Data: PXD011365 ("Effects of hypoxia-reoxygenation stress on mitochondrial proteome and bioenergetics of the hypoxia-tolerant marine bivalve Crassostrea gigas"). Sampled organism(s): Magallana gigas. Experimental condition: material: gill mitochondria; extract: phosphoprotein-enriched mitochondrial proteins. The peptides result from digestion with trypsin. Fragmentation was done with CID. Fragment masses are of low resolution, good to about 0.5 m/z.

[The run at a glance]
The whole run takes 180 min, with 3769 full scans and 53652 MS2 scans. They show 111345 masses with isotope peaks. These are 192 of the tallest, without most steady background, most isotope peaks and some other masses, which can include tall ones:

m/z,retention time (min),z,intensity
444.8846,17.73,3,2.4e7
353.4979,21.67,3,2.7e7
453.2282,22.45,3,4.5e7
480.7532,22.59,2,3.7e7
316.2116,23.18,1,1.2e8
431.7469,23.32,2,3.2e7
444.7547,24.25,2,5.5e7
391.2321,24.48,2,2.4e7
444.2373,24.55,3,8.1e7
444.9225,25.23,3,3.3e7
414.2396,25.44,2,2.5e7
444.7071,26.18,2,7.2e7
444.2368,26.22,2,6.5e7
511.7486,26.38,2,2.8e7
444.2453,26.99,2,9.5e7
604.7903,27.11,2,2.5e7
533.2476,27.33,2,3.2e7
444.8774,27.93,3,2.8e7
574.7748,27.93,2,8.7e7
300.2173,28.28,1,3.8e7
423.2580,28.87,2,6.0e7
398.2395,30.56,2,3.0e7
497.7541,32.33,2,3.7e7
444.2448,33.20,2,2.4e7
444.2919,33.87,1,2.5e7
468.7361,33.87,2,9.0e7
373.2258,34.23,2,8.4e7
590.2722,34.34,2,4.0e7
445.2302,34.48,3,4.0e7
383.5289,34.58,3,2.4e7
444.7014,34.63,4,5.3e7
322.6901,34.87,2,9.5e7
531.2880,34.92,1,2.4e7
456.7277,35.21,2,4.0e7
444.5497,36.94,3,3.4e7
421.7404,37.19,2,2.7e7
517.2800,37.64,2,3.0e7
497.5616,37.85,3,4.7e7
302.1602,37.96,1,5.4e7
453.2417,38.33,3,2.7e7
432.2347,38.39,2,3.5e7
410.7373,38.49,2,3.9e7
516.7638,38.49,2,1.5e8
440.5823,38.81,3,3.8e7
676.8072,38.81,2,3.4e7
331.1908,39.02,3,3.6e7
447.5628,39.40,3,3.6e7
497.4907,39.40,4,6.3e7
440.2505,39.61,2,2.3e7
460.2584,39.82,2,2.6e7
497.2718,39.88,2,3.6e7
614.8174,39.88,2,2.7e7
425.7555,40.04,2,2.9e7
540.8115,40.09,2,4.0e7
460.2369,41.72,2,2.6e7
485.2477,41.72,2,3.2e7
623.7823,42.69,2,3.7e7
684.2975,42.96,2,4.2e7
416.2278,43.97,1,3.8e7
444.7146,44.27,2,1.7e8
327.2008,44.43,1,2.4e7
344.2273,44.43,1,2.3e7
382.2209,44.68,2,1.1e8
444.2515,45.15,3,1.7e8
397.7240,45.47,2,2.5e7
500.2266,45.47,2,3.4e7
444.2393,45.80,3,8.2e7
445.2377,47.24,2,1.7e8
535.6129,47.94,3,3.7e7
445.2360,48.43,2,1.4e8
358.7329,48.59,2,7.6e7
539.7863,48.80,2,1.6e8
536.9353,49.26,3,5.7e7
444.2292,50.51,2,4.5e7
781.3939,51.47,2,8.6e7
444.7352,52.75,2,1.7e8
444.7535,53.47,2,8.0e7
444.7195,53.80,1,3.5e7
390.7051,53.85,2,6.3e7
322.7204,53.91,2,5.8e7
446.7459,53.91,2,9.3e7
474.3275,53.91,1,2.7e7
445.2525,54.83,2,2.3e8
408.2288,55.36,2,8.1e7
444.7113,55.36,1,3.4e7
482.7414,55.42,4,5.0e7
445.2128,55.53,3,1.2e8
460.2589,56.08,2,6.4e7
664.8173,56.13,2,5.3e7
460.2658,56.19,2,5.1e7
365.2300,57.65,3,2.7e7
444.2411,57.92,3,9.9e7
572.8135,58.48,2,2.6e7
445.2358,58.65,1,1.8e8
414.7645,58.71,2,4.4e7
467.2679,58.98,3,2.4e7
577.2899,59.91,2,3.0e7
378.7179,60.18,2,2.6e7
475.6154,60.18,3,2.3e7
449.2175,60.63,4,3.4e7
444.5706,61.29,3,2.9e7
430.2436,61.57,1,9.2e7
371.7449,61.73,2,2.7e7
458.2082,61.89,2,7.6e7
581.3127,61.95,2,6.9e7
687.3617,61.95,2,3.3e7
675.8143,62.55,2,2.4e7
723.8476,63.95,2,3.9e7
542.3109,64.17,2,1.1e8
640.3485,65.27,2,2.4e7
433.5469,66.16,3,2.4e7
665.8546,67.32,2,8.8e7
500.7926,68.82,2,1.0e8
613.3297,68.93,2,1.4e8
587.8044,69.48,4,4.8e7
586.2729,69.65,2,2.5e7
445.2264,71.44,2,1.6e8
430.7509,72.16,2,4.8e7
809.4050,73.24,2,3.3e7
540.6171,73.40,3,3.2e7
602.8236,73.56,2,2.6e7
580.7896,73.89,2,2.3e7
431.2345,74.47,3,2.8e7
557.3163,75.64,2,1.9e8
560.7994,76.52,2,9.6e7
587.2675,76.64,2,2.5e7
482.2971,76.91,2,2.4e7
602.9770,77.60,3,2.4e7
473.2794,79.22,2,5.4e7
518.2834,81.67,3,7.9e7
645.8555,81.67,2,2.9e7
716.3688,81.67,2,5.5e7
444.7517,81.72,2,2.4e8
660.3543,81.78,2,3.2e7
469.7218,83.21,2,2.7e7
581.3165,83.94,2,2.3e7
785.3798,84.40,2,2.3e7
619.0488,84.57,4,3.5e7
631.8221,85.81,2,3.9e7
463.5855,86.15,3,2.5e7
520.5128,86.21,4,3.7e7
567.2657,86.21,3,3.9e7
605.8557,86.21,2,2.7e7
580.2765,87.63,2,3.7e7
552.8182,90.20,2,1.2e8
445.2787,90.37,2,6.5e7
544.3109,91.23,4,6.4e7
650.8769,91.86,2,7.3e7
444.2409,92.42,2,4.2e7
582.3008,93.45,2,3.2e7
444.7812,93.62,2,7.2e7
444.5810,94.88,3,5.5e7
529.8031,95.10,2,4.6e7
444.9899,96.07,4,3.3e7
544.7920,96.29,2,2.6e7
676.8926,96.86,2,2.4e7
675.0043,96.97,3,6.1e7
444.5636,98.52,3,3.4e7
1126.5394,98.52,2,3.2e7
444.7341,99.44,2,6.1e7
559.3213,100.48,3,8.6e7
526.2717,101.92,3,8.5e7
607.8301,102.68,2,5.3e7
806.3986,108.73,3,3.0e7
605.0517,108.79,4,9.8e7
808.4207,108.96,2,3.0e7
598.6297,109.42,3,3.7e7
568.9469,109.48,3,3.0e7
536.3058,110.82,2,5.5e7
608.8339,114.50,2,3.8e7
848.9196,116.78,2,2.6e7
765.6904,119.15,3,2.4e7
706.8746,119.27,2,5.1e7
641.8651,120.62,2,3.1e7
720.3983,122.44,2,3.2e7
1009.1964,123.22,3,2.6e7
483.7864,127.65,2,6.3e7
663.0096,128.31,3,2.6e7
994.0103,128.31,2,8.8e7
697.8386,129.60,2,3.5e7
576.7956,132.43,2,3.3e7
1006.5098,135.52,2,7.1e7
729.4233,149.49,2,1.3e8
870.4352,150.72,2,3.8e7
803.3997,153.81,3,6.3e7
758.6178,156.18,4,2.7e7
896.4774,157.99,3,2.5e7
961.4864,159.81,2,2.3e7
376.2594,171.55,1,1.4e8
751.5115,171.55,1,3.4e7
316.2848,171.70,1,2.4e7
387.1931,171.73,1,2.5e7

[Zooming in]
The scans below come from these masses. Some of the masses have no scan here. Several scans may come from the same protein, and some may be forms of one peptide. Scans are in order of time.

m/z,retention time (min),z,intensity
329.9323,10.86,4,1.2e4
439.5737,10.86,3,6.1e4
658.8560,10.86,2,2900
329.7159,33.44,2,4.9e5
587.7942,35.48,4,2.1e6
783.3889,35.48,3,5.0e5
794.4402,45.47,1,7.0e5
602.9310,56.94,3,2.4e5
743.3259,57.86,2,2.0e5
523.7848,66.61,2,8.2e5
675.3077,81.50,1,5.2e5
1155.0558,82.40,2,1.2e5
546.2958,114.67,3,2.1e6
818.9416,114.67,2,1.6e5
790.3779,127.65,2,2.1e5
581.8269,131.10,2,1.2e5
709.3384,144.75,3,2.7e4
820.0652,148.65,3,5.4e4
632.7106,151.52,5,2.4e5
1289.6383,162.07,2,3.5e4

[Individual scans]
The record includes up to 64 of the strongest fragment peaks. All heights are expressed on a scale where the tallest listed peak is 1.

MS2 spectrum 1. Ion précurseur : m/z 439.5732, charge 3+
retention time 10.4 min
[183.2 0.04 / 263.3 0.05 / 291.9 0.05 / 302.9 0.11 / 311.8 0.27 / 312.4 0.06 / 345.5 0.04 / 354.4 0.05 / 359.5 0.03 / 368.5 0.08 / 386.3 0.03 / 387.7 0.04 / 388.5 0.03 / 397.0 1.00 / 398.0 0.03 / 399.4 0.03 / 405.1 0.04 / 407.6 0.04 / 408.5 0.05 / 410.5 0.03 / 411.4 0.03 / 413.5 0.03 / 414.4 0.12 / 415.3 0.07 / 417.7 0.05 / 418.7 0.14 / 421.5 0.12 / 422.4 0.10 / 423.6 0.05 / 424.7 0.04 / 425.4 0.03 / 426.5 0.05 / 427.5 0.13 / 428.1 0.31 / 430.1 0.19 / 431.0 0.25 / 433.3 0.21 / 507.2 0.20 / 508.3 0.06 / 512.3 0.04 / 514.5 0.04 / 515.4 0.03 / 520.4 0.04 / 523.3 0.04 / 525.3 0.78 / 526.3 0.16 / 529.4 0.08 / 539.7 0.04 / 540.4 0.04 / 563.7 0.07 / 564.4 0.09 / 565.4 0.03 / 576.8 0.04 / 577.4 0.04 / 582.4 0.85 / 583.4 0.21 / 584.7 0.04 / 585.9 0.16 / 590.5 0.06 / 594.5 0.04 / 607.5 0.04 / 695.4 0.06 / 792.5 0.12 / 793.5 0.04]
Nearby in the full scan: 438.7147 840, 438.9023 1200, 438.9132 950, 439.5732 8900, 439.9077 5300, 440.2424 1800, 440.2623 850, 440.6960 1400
Call: HTTGQPLGGHAIK
Estimated confidence: confident, 99%
Lower-ranked matches: none
Protein: Cathepsin B-like cysteine proteinase (CGI_10027022, K1QS40, Magallana gigas)
Identified fragments: 397.0 y8++ or b8++; 582.4 y6; 525.3 b5 or y5; 311.8 b6++; 583.4 y6 isotope; 507.2 b5-H2O or y5-H2O; 585.9 b12++; 792.5 y8 or b8; 302.9 b6-H2O++; 529.4 b11++; 695.4 y7

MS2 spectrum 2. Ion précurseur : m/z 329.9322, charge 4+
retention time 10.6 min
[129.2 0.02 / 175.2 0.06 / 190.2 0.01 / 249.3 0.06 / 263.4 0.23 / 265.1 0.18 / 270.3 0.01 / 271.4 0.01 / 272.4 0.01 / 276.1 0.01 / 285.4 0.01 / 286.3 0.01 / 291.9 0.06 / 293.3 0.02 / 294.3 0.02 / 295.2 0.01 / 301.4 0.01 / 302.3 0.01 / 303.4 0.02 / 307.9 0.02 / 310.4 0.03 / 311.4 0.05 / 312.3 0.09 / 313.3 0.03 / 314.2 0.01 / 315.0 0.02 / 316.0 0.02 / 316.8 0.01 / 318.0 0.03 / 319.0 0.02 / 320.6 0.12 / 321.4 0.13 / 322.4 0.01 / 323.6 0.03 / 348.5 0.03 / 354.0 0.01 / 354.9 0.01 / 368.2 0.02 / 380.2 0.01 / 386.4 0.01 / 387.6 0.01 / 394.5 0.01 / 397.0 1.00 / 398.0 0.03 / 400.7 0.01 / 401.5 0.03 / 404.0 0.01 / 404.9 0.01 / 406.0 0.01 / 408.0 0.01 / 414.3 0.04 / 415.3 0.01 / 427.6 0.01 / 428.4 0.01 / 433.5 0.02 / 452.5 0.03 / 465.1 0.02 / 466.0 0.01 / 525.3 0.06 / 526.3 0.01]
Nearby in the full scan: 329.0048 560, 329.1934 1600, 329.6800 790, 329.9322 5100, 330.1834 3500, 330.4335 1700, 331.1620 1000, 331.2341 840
Call: HTTGQPLGGHAIK
Estimated confidence: probable, 85%
Lower-ranked matches: anything else, unlikely, 15%
Protein: Cathepsin B-like cysteine proteinase (CGI_10027022, K1QS40, Magallana gigas)
Identified fragments: 263.4 b5++ or y5++; 265.1 y8+++; 291.9 y6++

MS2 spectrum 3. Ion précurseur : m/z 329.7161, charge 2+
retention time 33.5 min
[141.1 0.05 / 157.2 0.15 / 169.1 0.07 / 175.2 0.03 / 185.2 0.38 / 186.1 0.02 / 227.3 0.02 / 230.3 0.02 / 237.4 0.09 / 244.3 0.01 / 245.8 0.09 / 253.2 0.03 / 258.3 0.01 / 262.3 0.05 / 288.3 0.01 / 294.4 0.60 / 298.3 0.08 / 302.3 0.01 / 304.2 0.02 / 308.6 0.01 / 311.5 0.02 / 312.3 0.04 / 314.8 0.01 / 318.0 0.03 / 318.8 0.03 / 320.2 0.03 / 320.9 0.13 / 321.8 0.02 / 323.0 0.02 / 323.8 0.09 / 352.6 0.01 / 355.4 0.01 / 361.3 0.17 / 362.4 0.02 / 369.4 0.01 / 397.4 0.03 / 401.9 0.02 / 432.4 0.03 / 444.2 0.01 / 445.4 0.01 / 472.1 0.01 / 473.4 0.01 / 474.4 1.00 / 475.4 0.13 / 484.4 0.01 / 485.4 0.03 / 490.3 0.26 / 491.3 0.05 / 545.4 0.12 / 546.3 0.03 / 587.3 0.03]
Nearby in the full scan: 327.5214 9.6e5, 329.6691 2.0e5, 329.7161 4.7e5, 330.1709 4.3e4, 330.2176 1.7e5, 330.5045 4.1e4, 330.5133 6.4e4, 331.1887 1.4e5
Call: no peptide assigned

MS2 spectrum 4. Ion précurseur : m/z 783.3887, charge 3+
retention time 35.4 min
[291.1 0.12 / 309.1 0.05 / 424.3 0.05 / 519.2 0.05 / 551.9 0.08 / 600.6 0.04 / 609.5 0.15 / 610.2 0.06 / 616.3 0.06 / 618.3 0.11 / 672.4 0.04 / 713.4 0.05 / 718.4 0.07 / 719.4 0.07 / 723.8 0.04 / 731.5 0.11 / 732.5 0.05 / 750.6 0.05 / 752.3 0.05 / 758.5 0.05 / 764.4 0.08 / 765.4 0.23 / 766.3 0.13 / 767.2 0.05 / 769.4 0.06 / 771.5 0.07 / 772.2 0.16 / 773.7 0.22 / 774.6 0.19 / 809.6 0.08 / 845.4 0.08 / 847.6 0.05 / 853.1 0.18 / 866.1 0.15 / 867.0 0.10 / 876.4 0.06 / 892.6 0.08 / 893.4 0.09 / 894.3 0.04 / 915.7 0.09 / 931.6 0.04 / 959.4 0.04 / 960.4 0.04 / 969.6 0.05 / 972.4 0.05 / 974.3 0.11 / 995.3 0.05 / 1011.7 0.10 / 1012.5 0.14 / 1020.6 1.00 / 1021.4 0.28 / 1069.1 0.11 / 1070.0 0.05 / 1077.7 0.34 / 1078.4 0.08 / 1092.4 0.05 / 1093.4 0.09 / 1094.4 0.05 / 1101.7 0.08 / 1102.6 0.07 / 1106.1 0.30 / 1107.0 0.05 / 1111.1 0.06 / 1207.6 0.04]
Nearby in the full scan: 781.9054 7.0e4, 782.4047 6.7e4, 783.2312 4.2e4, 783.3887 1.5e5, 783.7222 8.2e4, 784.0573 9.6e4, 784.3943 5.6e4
Call: HGNPIVLGNNDDKETQQQVNK
Estimated confidence: confident, 99%
Lower-ranked matches: none
Protein: glutamine--fructose-6-phosphate transaminase (isomerizing) (A0A8W8MY99, Magallana gigas)
Identified fragments: 1020.6 y18++; 1077.7 y19++; 1106.1 y20++; 866.1 y15++; 609.5 y10++; 291.1 b3-H2O; 974.3 y8; 731.5 b7; 618.3 b6; 1011.7 y18-H2O++; 915.7 y16++; 1101.7 b20++; 809.6 y14++; 551.9 y9++; 845.4 y7; 771.5 b8-NH3; 616.3 y5; 519.2 b5; 732.5 b7 isotope; 752.3 b14++; 713.4 b7-H2O; 309.1 b3; 723.8 y12++

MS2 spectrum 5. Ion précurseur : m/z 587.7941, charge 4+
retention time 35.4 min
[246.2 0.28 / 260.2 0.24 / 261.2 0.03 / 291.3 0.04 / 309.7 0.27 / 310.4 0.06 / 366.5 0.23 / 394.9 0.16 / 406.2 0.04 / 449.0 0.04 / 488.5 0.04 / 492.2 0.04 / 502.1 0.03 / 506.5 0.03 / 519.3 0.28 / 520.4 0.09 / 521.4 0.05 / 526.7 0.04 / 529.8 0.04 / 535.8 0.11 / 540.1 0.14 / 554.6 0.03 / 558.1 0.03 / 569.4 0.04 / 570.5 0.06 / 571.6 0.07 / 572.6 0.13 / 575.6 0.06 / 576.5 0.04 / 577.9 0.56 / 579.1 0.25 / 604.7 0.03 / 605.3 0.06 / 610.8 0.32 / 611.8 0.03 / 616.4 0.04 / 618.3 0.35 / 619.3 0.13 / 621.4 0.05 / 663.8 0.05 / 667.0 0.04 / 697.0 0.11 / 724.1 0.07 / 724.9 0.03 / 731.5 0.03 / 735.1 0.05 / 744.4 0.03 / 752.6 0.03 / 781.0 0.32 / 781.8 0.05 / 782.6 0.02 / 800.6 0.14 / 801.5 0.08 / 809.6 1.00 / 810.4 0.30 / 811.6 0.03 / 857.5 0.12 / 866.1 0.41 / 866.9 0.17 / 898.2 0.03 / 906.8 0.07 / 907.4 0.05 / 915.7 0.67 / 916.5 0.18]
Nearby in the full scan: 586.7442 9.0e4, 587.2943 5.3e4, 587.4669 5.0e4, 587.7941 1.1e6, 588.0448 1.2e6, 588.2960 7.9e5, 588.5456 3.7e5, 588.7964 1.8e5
The same neutral mass as scan 4, at another charge and at about the same time. The peaks in common include scan 4's b5, b6, b7, y5, y12++, y14++, y15++ and y16++.
Call: HGNPIVLGNNDDKETQQQVNK
Estimated confidence: confident, 99%
Lower-ranked matches: none
Protein: glutamine--fructose-6-phosphate transaminase (isomerizing) (A0A8W8MY99, Magallana gigas)
Identified fragments: 809.6 y14++; 915.7 y16++; 577.9 y15+++; 866.1 y15++; 618.3 b6; 610.8 y16+++; 781.0 y13++; 519.3 b5; 309.7 b6++; 260.2 b5++; 366.5 b7++; 394.9 b8++; 540.1 y14+++; 800.6 y14-H2O++; 619.3 b6 isotope; 697.0 b19+++; 535.8 b15+++; 520.4 b5 isotope; 724.1 y12++; 616.4 y5; 406.2 b4; 667.0 y11++; 731.5 b7; 744.4 y6

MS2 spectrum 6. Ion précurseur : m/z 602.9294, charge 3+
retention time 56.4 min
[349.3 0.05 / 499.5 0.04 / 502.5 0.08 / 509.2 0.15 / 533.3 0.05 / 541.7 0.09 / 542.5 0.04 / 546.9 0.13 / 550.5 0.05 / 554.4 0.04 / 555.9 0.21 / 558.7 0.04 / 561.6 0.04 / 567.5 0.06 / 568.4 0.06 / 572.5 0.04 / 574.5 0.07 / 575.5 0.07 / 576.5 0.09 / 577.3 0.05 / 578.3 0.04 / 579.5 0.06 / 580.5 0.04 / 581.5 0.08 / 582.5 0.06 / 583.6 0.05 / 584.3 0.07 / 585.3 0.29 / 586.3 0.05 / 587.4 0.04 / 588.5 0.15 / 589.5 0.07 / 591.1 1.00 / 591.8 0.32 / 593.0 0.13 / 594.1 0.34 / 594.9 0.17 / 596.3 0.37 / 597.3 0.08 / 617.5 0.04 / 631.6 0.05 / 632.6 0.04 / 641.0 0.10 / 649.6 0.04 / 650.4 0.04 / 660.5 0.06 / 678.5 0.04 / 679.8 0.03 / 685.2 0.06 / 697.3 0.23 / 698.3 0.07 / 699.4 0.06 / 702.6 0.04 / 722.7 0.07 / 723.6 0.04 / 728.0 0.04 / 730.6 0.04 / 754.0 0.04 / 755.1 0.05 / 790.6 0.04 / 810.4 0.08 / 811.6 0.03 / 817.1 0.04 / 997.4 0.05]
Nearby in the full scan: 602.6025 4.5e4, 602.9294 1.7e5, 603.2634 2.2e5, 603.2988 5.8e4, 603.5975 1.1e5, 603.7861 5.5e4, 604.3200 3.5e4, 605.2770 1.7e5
Call: ENTHISAEDLTSC[+57.0215]C[+71.0371]R
Estimated confidence: probable, 90%
Lower-ranked matches: none
Protein: Cathepsin B-like cysteine proteinase (CGI_10027022, K1QS40, Magallana gigas)
Identified fragments: 596.3 y4; 697.3 y5; 555.9 b10++; 509.2 y3; 546.9 b10-H2O++; 641.0 b12-H2O++; 810.4 y6; 597.3 y4 isotope; 698.3 y5 isotope; 997.4 b9; 811.6 y6 isotope

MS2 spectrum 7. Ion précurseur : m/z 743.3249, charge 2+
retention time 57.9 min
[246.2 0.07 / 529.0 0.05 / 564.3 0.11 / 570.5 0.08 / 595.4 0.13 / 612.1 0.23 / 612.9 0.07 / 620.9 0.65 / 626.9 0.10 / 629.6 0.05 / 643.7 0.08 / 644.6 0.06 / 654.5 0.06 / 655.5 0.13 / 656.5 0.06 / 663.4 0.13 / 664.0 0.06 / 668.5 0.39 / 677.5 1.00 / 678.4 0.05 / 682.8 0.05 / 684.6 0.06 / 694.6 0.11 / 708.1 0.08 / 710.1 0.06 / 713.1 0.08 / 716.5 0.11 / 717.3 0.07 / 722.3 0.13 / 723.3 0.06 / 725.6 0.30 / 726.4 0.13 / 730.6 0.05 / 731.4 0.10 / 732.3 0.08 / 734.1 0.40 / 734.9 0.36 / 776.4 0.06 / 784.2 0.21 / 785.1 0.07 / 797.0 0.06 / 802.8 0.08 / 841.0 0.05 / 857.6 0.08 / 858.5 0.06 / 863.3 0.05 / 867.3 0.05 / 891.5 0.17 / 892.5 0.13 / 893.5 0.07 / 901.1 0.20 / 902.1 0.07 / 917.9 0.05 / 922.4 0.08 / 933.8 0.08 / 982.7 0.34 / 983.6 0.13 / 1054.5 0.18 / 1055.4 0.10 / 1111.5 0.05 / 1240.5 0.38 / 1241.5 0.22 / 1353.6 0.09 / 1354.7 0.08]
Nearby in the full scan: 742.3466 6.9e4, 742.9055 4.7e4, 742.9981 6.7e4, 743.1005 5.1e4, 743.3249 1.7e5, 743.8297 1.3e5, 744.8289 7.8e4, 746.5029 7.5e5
Call: TPVHEPDDYGELN
Estimated confidence: confident, 99%
Lower-ranked matches: none
Protein: EB domain-containing protein (A0A8W8M3H8, Magallana gigas)
Identified fragments: 677.5 b12++; 620.9 b11++; 734.1 precursor-H2O++; 668.5 b12-H2O++; 1240.5 b11; 1241.5 b11 isotope; 1054.5 b9; 891.5 b8; 595.4 y5; 564.3 b5; 1055.4 b9 isotope; 1353.6 b12; 922.4 y8; 1354.7 b12 isotope; 246.2 y2; 776.4 b7; 1111.5 b10; 863.3 a8

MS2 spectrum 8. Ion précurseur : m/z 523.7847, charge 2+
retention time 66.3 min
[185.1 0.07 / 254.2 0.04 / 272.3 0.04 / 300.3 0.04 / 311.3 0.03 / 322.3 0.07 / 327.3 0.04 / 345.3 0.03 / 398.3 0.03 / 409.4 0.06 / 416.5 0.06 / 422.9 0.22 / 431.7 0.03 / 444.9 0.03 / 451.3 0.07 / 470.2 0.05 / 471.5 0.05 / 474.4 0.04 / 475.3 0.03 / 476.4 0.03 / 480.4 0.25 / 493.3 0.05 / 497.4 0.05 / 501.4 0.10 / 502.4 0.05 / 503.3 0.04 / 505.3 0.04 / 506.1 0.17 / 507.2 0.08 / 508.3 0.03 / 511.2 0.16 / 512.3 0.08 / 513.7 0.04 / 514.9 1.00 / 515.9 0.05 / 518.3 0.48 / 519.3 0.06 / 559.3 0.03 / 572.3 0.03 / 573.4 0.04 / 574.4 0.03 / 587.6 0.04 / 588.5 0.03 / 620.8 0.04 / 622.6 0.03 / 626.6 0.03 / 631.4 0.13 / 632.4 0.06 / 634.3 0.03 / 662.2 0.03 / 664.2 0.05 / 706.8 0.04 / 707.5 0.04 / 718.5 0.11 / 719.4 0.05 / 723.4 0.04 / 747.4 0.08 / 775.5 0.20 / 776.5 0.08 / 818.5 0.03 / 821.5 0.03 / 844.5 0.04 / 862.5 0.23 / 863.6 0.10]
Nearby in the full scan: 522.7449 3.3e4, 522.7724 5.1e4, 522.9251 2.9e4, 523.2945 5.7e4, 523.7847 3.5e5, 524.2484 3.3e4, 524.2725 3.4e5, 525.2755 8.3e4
Call: SPSGSLPVFR
Estimated confidence: confident, 99%
Lower-ranked matches: none
Protein: Metaxin-1 (A0A8W8HZA5, Magallana gigas)
Identified fragments: 514.9 precursor-H2O++; 518.3 y4; 480.4 y9++; 862.5 y8; 422.9 y8-H2O++; 775.5 y7; 511.2 b6-H2O; 631.4 y5; 718.5 y6; 501.4 y4-NH3; 863.6 y8 isotope; 776.5 y7 isotope; 322.3 y2; 185.1 b2; 519.3 y4 isotope; 632.4 y5 isotope; 719.4 y6 isotope; 254.2 b3-H2O; 707.5 b8-H2O; 272.3 b3; 311.3 b4-H2O; 398.3 b5-H2O

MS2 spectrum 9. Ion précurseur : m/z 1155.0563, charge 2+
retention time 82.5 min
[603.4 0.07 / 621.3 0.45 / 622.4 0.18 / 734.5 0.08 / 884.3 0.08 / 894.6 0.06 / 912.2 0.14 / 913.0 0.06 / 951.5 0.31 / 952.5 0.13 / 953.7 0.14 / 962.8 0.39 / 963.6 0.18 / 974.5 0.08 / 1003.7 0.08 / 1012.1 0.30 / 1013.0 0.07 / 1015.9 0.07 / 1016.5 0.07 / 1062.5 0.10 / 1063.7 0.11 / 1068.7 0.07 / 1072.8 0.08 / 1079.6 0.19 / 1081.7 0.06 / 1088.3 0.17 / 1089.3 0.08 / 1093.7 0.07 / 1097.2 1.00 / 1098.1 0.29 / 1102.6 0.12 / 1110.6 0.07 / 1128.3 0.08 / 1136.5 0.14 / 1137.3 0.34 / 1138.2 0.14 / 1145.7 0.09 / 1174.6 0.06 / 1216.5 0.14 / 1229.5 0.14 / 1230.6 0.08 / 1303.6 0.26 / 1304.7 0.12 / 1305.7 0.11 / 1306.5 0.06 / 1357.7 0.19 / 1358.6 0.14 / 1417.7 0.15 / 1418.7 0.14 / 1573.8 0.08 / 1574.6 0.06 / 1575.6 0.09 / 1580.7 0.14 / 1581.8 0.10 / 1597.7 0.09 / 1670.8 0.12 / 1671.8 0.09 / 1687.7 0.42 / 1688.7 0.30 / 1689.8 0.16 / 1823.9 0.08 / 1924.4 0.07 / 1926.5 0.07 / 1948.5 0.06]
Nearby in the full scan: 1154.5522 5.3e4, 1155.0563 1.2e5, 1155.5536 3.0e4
Call: DGLVTGGQYNSHQGC[+57.0215]LPYTIK as its M+1 isotope
Estimated confidence: probable, 90%
Lower-ranked matches: none
Protein: Cathepsin B-like cysteine proteinase (CGI_10027022, K1QS40, Magallana gigas)
Identified fragments: 1097.2 y20++; 621.3 y5; 1687.7 b16; 962.8 y17++; 951.5 y8; 1688.7 b16 isotope; 1012.1 y18++; 1303.6 y11; 1357.7 b13; 1079.6 y9; 622.4 y5 isotope; 1417.7 y12; 1229.5 b12; 1216.5 y10; 912.2 y16++; 1580.7 y13; 1358.6 b13 isotope; 1418.7 y12 isotope; 952.5 y8 isotope; 1670.8 b16-NH3; 1304.7 y11 isotope; 1062.5 y9-NH3; 1581.8 y13 isotope; 1671.8 b16-NH3 isotope; 1145.7 precursor-H2O++; 1230.6 b12 isotope; 734.5 y6; 974.5 b18++; 603.4 y5-H2O; 1068.7 y19++; 894.6 y7; 1574.6 b15; 1081.7 b20++

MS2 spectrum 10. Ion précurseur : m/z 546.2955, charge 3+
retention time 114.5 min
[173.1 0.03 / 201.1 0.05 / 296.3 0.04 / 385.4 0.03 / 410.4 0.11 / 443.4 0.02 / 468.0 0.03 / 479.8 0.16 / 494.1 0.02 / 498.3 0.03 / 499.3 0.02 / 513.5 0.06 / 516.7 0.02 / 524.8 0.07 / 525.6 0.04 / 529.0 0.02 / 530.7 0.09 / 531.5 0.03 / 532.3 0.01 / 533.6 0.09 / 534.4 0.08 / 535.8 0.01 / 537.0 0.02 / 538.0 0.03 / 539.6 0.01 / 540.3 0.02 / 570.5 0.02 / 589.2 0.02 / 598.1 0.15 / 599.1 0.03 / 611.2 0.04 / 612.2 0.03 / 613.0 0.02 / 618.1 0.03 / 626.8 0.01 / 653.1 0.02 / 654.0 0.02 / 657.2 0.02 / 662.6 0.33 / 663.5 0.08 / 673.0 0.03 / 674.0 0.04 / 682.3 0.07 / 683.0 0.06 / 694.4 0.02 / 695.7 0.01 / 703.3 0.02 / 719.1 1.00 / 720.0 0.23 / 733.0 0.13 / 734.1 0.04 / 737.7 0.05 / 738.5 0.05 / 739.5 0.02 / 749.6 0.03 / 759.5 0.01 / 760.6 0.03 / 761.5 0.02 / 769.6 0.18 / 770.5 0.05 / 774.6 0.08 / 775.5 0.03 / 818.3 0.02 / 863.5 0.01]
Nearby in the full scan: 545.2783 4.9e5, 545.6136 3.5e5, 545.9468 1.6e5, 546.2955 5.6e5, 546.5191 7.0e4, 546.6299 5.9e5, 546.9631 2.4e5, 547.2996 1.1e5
Call: VTLEEMDAHLLPLR
Estimated confidence: confident, 99%
Lower-ranked matches: none
Protein: NADH dehydrogenase [ubiquinone] 1 beta subcomplex subunit 7 (A0A8W8MWI7, Magallana gigas)
Identified fragments: 719.1 y12++; 662.6 y11++; 769.6 y13++; 479.8 y12+++; 598.1 y10++; 410.4 y7++; 533.6 y9++; 201.1 b2; 468.0 y8++; 385.4 y3; 498.3 y4; 173.1 a2; 443.4 b4; 703.3 b6

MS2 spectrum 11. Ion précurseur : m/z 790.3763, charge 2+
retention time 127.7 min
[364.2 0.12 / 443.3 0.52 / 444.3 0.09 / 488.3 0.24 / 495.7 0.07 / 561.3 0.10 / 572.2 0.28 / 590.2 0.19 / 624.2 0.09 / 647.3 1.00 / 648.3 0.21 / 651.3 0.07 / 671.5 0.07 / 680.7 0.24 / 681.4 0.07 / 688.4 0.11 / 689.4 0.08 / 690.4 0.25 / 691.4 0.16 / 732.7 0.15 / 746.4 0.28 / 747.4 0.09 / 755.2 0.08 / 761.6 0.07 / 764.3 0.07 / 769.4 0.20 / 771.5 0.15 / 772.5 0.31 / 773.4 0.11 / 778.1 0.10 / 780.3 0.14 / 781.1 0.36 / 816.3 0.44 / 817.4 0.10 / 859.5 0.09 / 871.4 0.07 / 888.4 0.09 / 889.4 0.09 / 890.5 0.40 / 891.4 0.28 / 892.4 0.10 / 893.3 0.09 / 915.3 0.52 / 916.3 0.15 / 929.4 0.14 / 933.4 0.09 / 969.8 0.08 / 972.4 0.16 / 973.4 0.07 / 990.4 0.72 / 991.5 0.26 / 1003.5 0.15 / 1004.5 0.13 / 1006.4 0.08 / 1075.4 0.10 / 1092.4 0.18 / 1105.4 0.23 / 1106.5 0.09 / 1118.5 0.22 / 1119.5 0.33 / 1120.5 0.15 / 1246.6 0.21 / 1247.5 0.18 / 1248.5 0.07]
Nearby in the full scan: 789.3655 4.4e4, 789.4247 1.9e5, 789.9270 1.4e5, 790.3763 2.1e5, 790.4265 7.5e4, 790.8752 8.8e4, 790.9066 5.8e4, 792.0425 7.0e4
Call: EPTFDPFVGFPNGR
Estimated confidence: probable, 90%
Lower-ranked matches: none
Protein: NADH dehydrogenase [ubiquinone] 1 beta subcomplex subunit 7 (A0A8W8MWI7, Magallana gigas)
Identified fragments: 647.3 y6; 990.4 y9 or b9; 915.3 b8-H2O; 443.3 y4; 816.3 b7-H2O; 781.1 precursor-H2O++; 1119.5 b10-H2O; 572.2 b5-H2O; 746.4 y7; 1105.4 y10; 648.3 y6 isotope; 590.2 b5 or y5; 972.4 b9-H2O; 916.3 b8-H2O isotope; 1120.5 b10-H2O isotope; 817.4 b7-H2O isotope; 1106.5 y10 isotope; 444.3 y4 isotope; 933.4 b8; 747.4 y7 isotope; 495.7 y9++

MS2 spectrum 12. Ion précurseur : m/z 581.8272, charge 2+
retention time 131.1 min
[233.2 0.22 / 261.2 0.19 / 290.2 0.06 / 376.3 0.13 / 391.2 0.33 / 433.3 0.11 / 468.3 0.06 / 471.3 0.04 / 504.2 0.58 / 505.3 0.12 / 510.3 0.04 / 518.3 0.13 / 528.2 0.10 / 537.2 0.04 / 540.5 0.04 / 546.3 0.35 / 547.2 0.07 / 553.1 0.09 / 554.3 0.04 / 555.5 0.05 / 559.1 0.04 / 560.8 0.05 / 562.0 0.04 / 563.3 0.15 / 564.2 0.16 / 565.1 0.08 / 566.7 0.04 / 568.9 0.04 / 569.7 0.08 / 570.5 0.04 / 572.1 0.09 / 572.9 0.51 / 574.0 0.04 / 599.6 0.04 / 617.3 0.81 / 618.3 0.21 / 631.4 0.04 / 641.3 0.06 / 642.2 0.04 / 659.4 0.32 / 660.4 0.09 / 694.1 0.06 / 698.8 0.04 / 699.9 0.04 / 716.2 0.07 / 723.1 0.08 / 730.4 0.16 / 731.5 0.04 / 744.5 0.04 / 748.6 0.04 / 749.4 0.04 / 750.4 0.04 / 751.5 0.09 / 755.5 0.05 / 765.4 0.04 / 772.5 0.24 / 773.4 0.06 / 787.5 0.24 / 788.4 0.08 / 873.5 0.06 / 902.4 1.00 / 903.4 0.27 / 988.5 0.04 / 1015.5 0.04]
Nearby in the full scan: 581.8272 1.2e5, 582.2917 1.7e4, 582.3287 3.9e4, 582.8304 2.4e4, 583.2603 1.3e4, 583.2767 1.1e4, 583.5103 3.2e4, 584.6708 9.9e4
Call: FLDGLLLTDR
Estimated confidence: confident, 99%
Lower-ranked matches: none
Protein: Dynein heavy chain 6, axonemal (CGI_10020015, K1QKN4, Magallana gigas)
Identified fragments: 902.4 y8; 617.3 y5; 504.2 y4; 572.9 precursor-H2O++; 546.3 b5; 391.2 y3; 659.4 b6; 903.4 y8 isotope; 772.5 b7; 787.5 y7; 233.2 a2; 618.3 y5 isotope; 261.2 b2; 730.4 y6; 518.3 a5; 376.3 b3; 505.3 y4 isotope; 433.3 b4; 528.2 b5-H2O; 660.4 b6 isotope; 788.4 y7 isotope; 547.2 b5 isotope; 290.2 y2; 773.4 b7 isotope; 641.3 b6-H2O; 873.5 b8; 631.4 a6; 988.5 b9; 1015.5 y9; 744.5 a7; 731.5 y6 isotope

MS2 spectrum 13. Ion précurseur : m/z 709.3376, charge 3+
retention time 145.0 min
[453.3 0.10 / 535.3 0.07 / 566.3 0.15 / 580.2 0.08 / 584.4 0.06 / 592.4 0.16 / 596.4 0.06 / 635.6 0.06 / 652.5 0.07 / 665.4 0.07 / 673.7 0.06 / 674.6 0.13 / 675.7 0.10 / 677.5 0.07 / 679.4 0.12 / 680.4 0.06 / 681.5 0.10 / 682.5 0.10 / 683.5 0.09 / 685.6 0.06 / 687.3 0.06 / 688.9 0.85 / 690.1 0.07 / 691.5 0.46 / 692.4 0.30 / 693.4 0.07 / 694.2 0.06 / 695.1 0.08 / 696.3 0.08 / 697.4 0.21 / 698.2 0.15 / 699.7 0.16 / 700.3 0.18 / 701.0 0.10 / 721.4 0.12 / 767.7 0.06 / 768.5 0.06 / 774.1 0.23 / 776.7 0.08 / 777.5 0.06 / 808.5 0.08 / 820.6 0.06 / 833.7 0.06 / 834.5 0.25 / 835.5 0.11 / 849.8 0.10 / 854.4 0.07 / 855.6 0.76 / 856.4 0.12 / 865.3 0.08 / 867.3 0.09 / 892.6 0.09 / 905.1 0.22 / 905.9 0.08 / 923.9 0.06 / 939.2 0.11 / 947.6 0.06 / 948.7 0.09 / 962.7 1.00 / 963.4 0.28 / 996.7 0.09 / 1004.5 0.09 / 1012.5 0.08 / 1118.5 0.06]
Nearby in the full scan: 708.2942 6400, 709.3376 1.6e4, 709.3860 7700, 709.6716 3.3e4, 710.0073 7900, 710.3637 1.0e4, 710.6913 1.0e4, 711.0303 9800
Call: TTDVYDQMVNHFWGSVVK
Estimated confidence: likely, 75%
Lower-ranked matches: anything else, unlikely, 25%
Protein: Transmembrane protein 53 (A0A8W8ICI0, Magallana gigas), if the peptide is right
Identified fragments: 962.7 y16++; 855.6 y14++; 774.1 y13++; 905.1 y15++; 580.2 b5; 652.5 y11++; 584.4 b10++

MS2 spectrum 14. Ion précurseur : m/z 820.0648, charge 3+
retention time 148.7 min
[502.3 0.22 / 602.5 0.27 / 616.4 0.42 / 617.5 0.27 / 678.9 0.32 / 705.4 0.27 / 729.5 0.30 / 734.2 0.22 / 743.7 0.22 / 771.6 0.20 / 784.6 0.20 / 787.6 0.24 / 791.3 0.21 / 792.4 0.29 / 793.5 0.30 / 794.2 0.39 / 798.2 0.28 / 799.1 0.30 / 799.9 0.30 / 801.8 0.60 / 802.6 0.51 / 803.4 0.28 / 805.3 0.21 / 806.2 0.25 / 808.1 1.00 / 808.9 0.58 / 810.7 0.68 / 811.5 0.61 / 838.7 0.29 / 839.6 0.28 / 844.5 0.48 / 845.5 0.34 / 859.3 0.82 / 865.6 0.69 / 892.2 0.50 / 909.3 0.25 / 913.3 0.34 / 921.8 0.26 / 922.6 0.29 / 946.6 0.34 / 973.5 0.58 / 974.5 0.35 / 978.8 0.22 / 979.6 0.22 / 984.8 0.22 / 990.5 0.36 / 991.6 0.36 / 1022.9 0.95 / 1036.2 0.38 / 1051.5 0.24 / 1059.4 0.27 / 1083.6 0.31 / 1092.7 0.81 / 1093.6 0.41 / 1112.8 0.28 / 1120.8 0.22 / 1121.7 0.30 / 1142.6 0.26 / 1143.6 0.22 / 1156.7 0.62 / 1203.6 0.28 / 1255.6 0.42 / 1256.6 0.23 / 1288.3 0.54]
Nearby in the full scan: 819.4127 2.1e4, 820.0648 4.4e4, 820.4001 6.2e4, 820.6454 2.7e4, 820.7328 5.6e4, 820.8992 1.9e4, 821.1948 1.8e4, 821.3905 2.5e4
Call: FSLDC[+57.0215]LKDYITEEDLNNLGAK
Estimated confidence: confident, 99%
Lower-ranked matches: none
Protein: WW domain-containing oxidoreductase (A0A8W8MYV5, Magallana gigas)
Identified fragments: 808.1 b13++; 1092.7 b18++; 865.6 b14++; 973.5 y9; 844.5 y8; 1255.6 b10; 616.4 y6; 1036.2 b17++; 974.5 y9 isotope; 678.9 b11++; 729.5 y7; 798.2 y14++; 1203.6 y11; 1112.8 y19++; 602.5 y11++; 921.8 b15++; 1142.6 b9; 1256.6 b10 isotope; 1143.6 b9 isotope; 502.3 y5; 743.7 b12++

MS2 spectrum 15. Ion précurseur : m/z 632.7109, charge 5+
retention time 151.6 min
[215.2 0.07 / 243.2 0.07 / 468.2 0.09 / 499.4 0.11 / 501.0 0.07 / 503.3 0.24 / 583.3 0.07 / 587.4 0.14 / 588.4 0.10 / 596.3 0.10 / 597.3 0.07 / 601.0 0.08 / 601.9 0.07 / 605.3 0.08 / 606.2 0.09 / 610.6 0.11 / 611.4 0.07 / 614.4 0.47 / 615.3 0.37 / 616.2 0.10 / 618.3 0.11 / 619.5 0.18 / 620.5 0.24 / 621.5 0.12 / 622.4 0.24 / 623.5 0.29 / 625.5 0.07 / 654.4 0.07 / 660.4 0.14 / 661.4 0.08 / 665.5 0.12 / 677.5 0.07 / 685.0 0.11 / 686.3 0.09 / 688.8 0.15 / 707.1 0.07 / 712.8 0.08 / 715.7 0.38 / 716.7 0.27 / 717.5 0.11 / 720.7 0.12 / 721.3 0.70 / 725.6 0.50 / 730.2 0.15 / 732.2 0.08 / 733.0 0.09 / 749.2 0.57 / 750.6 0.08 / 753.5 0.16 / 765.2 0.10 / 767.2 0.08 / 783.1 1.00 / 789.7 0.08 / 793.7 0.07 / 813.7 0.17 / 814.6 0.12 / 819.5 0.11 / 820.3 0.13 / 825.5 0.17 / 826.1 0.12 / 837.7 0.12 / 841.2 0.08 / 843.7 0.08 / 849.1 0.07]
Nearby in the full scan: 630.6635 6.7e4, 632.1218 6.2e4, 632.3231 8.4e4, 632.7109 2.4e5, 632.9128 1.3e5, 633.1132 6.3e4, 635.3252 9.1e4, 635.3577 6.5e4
Call: LEEEIAQTTDLDFEKEFDTHIGIAHTR as its M+1 isotope
Estimated confidence: probable, 90%
Lower-ranked matches: none
Protein: glutamine--fructose-6-phosphate transaminase (isomerizing) (A0A8W8MY99, Magallana gigas)
Identified fragments: 783.1 y20+++; 749.2 y19+++; 614.4 b5; 715.7 y18+++; 753.5 b13++; 596.3 b5-H2O; 501.0 b4; 215.2 a2; 654.4 y6; 243.2 b2

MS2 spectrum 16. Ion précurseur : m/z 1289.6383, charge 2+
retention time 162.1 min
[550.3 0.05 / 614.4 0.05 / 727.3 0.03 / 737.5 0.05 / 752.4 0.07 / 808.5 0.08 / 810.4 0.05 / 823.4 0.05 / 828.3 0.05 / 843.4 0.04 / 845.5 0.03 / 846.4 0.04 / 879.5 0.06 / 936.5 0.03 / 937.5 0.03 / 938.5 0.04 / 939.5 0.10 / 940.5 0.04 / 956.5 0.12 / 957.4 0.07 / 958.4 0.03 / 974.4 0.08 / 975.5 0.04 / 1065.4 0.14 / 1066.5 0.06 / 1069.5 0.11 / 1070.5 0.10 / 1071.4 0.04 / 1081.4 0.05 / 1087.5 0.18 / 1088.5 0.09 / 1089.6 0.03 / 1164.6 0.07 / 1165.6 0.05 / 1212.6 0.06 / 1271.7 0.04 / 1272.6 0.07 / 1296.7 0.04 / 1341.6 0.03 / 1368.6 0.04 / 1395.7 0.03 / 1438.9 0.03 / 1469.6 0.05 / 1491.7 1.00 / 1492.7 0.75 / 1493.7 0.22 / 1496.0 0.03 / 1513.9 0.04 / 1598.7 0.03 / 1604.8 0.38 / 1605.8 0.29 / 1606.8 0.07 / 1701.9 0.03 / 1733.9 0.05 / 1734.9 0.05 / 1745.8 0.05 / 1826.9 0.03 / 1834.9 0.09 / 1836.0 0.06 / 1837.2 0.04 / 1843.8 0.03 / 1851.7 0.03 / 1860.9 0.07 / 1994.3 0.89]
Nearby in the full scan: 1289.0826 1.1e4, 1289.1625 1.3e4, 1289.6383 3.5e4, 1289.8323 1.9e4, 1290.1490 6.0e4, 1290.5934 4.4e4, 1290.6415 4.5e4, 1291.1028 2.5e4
Call: QLMEELTELPVMVELASDFLDR
Estimated confidence: probable, 90%
Lower-ranked matches: none
Protein: glutamine--fructose-6-phosphate transaminase (isomerizing) (A0A8W8MY99, Magallana gigas)
Identified fragments: 1491.7 y13; 1492.7 y13 isotope; 1604.8 y14; 1605.8 y14 isotope; 1087.5 b9; 1065.4 y9; 956.5 b8-H2O; 1069.5 b9-H2O; 1834.9 y16; 1088.5 b9 isotope; 974.4 b8; 1164.6 y10; 752.4 y6; 1066.5 y9 isotope; 1836.0 y16 isotope; 550.3 y4; 1733.9 y15; 614.4 b5-NH3; 823.4 y7; 1165.6 y10 isotope; 828.3 b7-NH3; 1734.9 y15 isotope; 975.5 b8 isotope; 1826.9 b16; 727.3 b6-NH3; 936.5 y8

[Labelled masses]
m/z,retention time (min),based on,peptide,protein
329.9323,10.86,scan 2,HTTGQPLGGHAIK,Cathepsin B-like cysteine proteinase (K1QS40)
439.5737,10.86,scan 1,HTTGQPLGGHAIK,Cathepsin B-like cysteine proteinase (K1QS40)
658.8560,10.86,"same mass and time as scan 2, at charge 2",HTTGQPLGGHAIK,Cathepsin B-like cysteine proteinase (K1QS40)
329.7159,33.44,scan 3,unassigned,-
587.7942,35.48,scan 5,HGNPIVLGNNDDKETQQQVNK,glutamine--fructose-6-phosphate transaminase (isomerizing) (A0A8W8MY99)
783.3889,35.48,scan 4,HGNPIVLGNNDDKETQQQVNK,glutamine--fructose-6-phosphate transaminase (isomerizing) (A0A8W8MY99)
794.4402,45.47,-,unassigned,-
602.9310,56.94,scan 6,ENTHISAEDLTSC[+57.0215]C[+71.0371]R,Cathepsin B-like cysteine proteinase (K1QS40)
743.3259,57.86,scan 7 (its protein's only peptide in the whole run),TPVHEPDDYGELN,EB domain-containing protein (A0A8W8M3H8) (rests on one peptide)
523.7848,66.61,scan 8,SPSGSLPVFR,Metaxin-1 (A0A8W8HZA5)
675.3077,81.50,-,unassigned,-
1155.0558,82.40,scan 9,DGLVTGGQYNSHQGC[+57.0215]LPYTIK as its M+1 isotope,Cathepsin B-like cysteine proteinase (K1QS40)
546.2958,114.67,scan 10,VTLEEMDAHLLPLR,NADH dehydrogenase [ubiquinone] 1 beta subcomplex subunit 7 (A0A8W8MWI7)
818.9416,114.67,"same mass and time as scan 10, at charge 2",VTLEEMDAHLLPLR,NADH dehydrogenase [ubiquinone] 1 beta subcomplex subunit 7 (A0A8W8MWI7)
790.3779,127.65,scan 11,EPTFDPFVGFPNGR,NADH dehydrogenase [ubiquinone] 1 beta subcomplex subunit 7 (A0A8W8MWI7)
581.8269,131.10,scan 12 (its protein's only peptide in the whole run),FLDGLLLTDR,"Dynein heavy chain 6, axonemal (K1QKN4) (rests on one peptide)"
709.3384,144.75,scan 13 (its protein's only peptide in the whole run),TTDVYDQMVNHFWGSVVK (uncertain),"Transmembrane protein 53 (A0A8W8ICI0), if the peptide is right (rests on one peptide)"
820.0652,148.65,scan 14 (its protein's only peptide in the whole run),FSLDC[+57.0215]LKDYITEEDLNNLGAK,WW domain-containing oxidoreductase (A0A8W8MYV5) (rests on one peptide)
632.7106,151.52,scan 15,LEEEIAQTTDLDFEKEFDTHIGIAHTR as its M+1 isotope,glutamine--fructose-6-phosphate transaminase (isomerizing) (A0A8W8MY99)
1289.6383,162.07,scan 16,QLMEELTELPVMVELASDFLDR,glutamine--fructose-6-phosphate transaminase (isomerizing) (A0A8W8MY99)

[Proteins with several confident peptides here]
- Scans 1, 2, 6 and 9: 3 peptides of Cathepsin B-like cysteine proteinase (CGI_10027022, K1QS40, Magallana gigas). These scans cover residues 138-152, 173-193 and 277-289 of its 341 residues.
- Scans 4, 5, 15 and 16: 3 peptides of glutamine--fructose-6-phosphate transaminase (isomerizing) (A0A8W8MY99, Magallana gigas). These scans cover residues 74-100, 401-422 and 628-648 of its 696 residues.
- Scans 10 and 11: 2 peptides of NADH dehydrogenase [ubiquinone] 1 beta subcomplex subunit 7 (A0A8W8MWI7, Magallana gigas). These scans cover residues 25-38 and 45-58 of its 128 residues.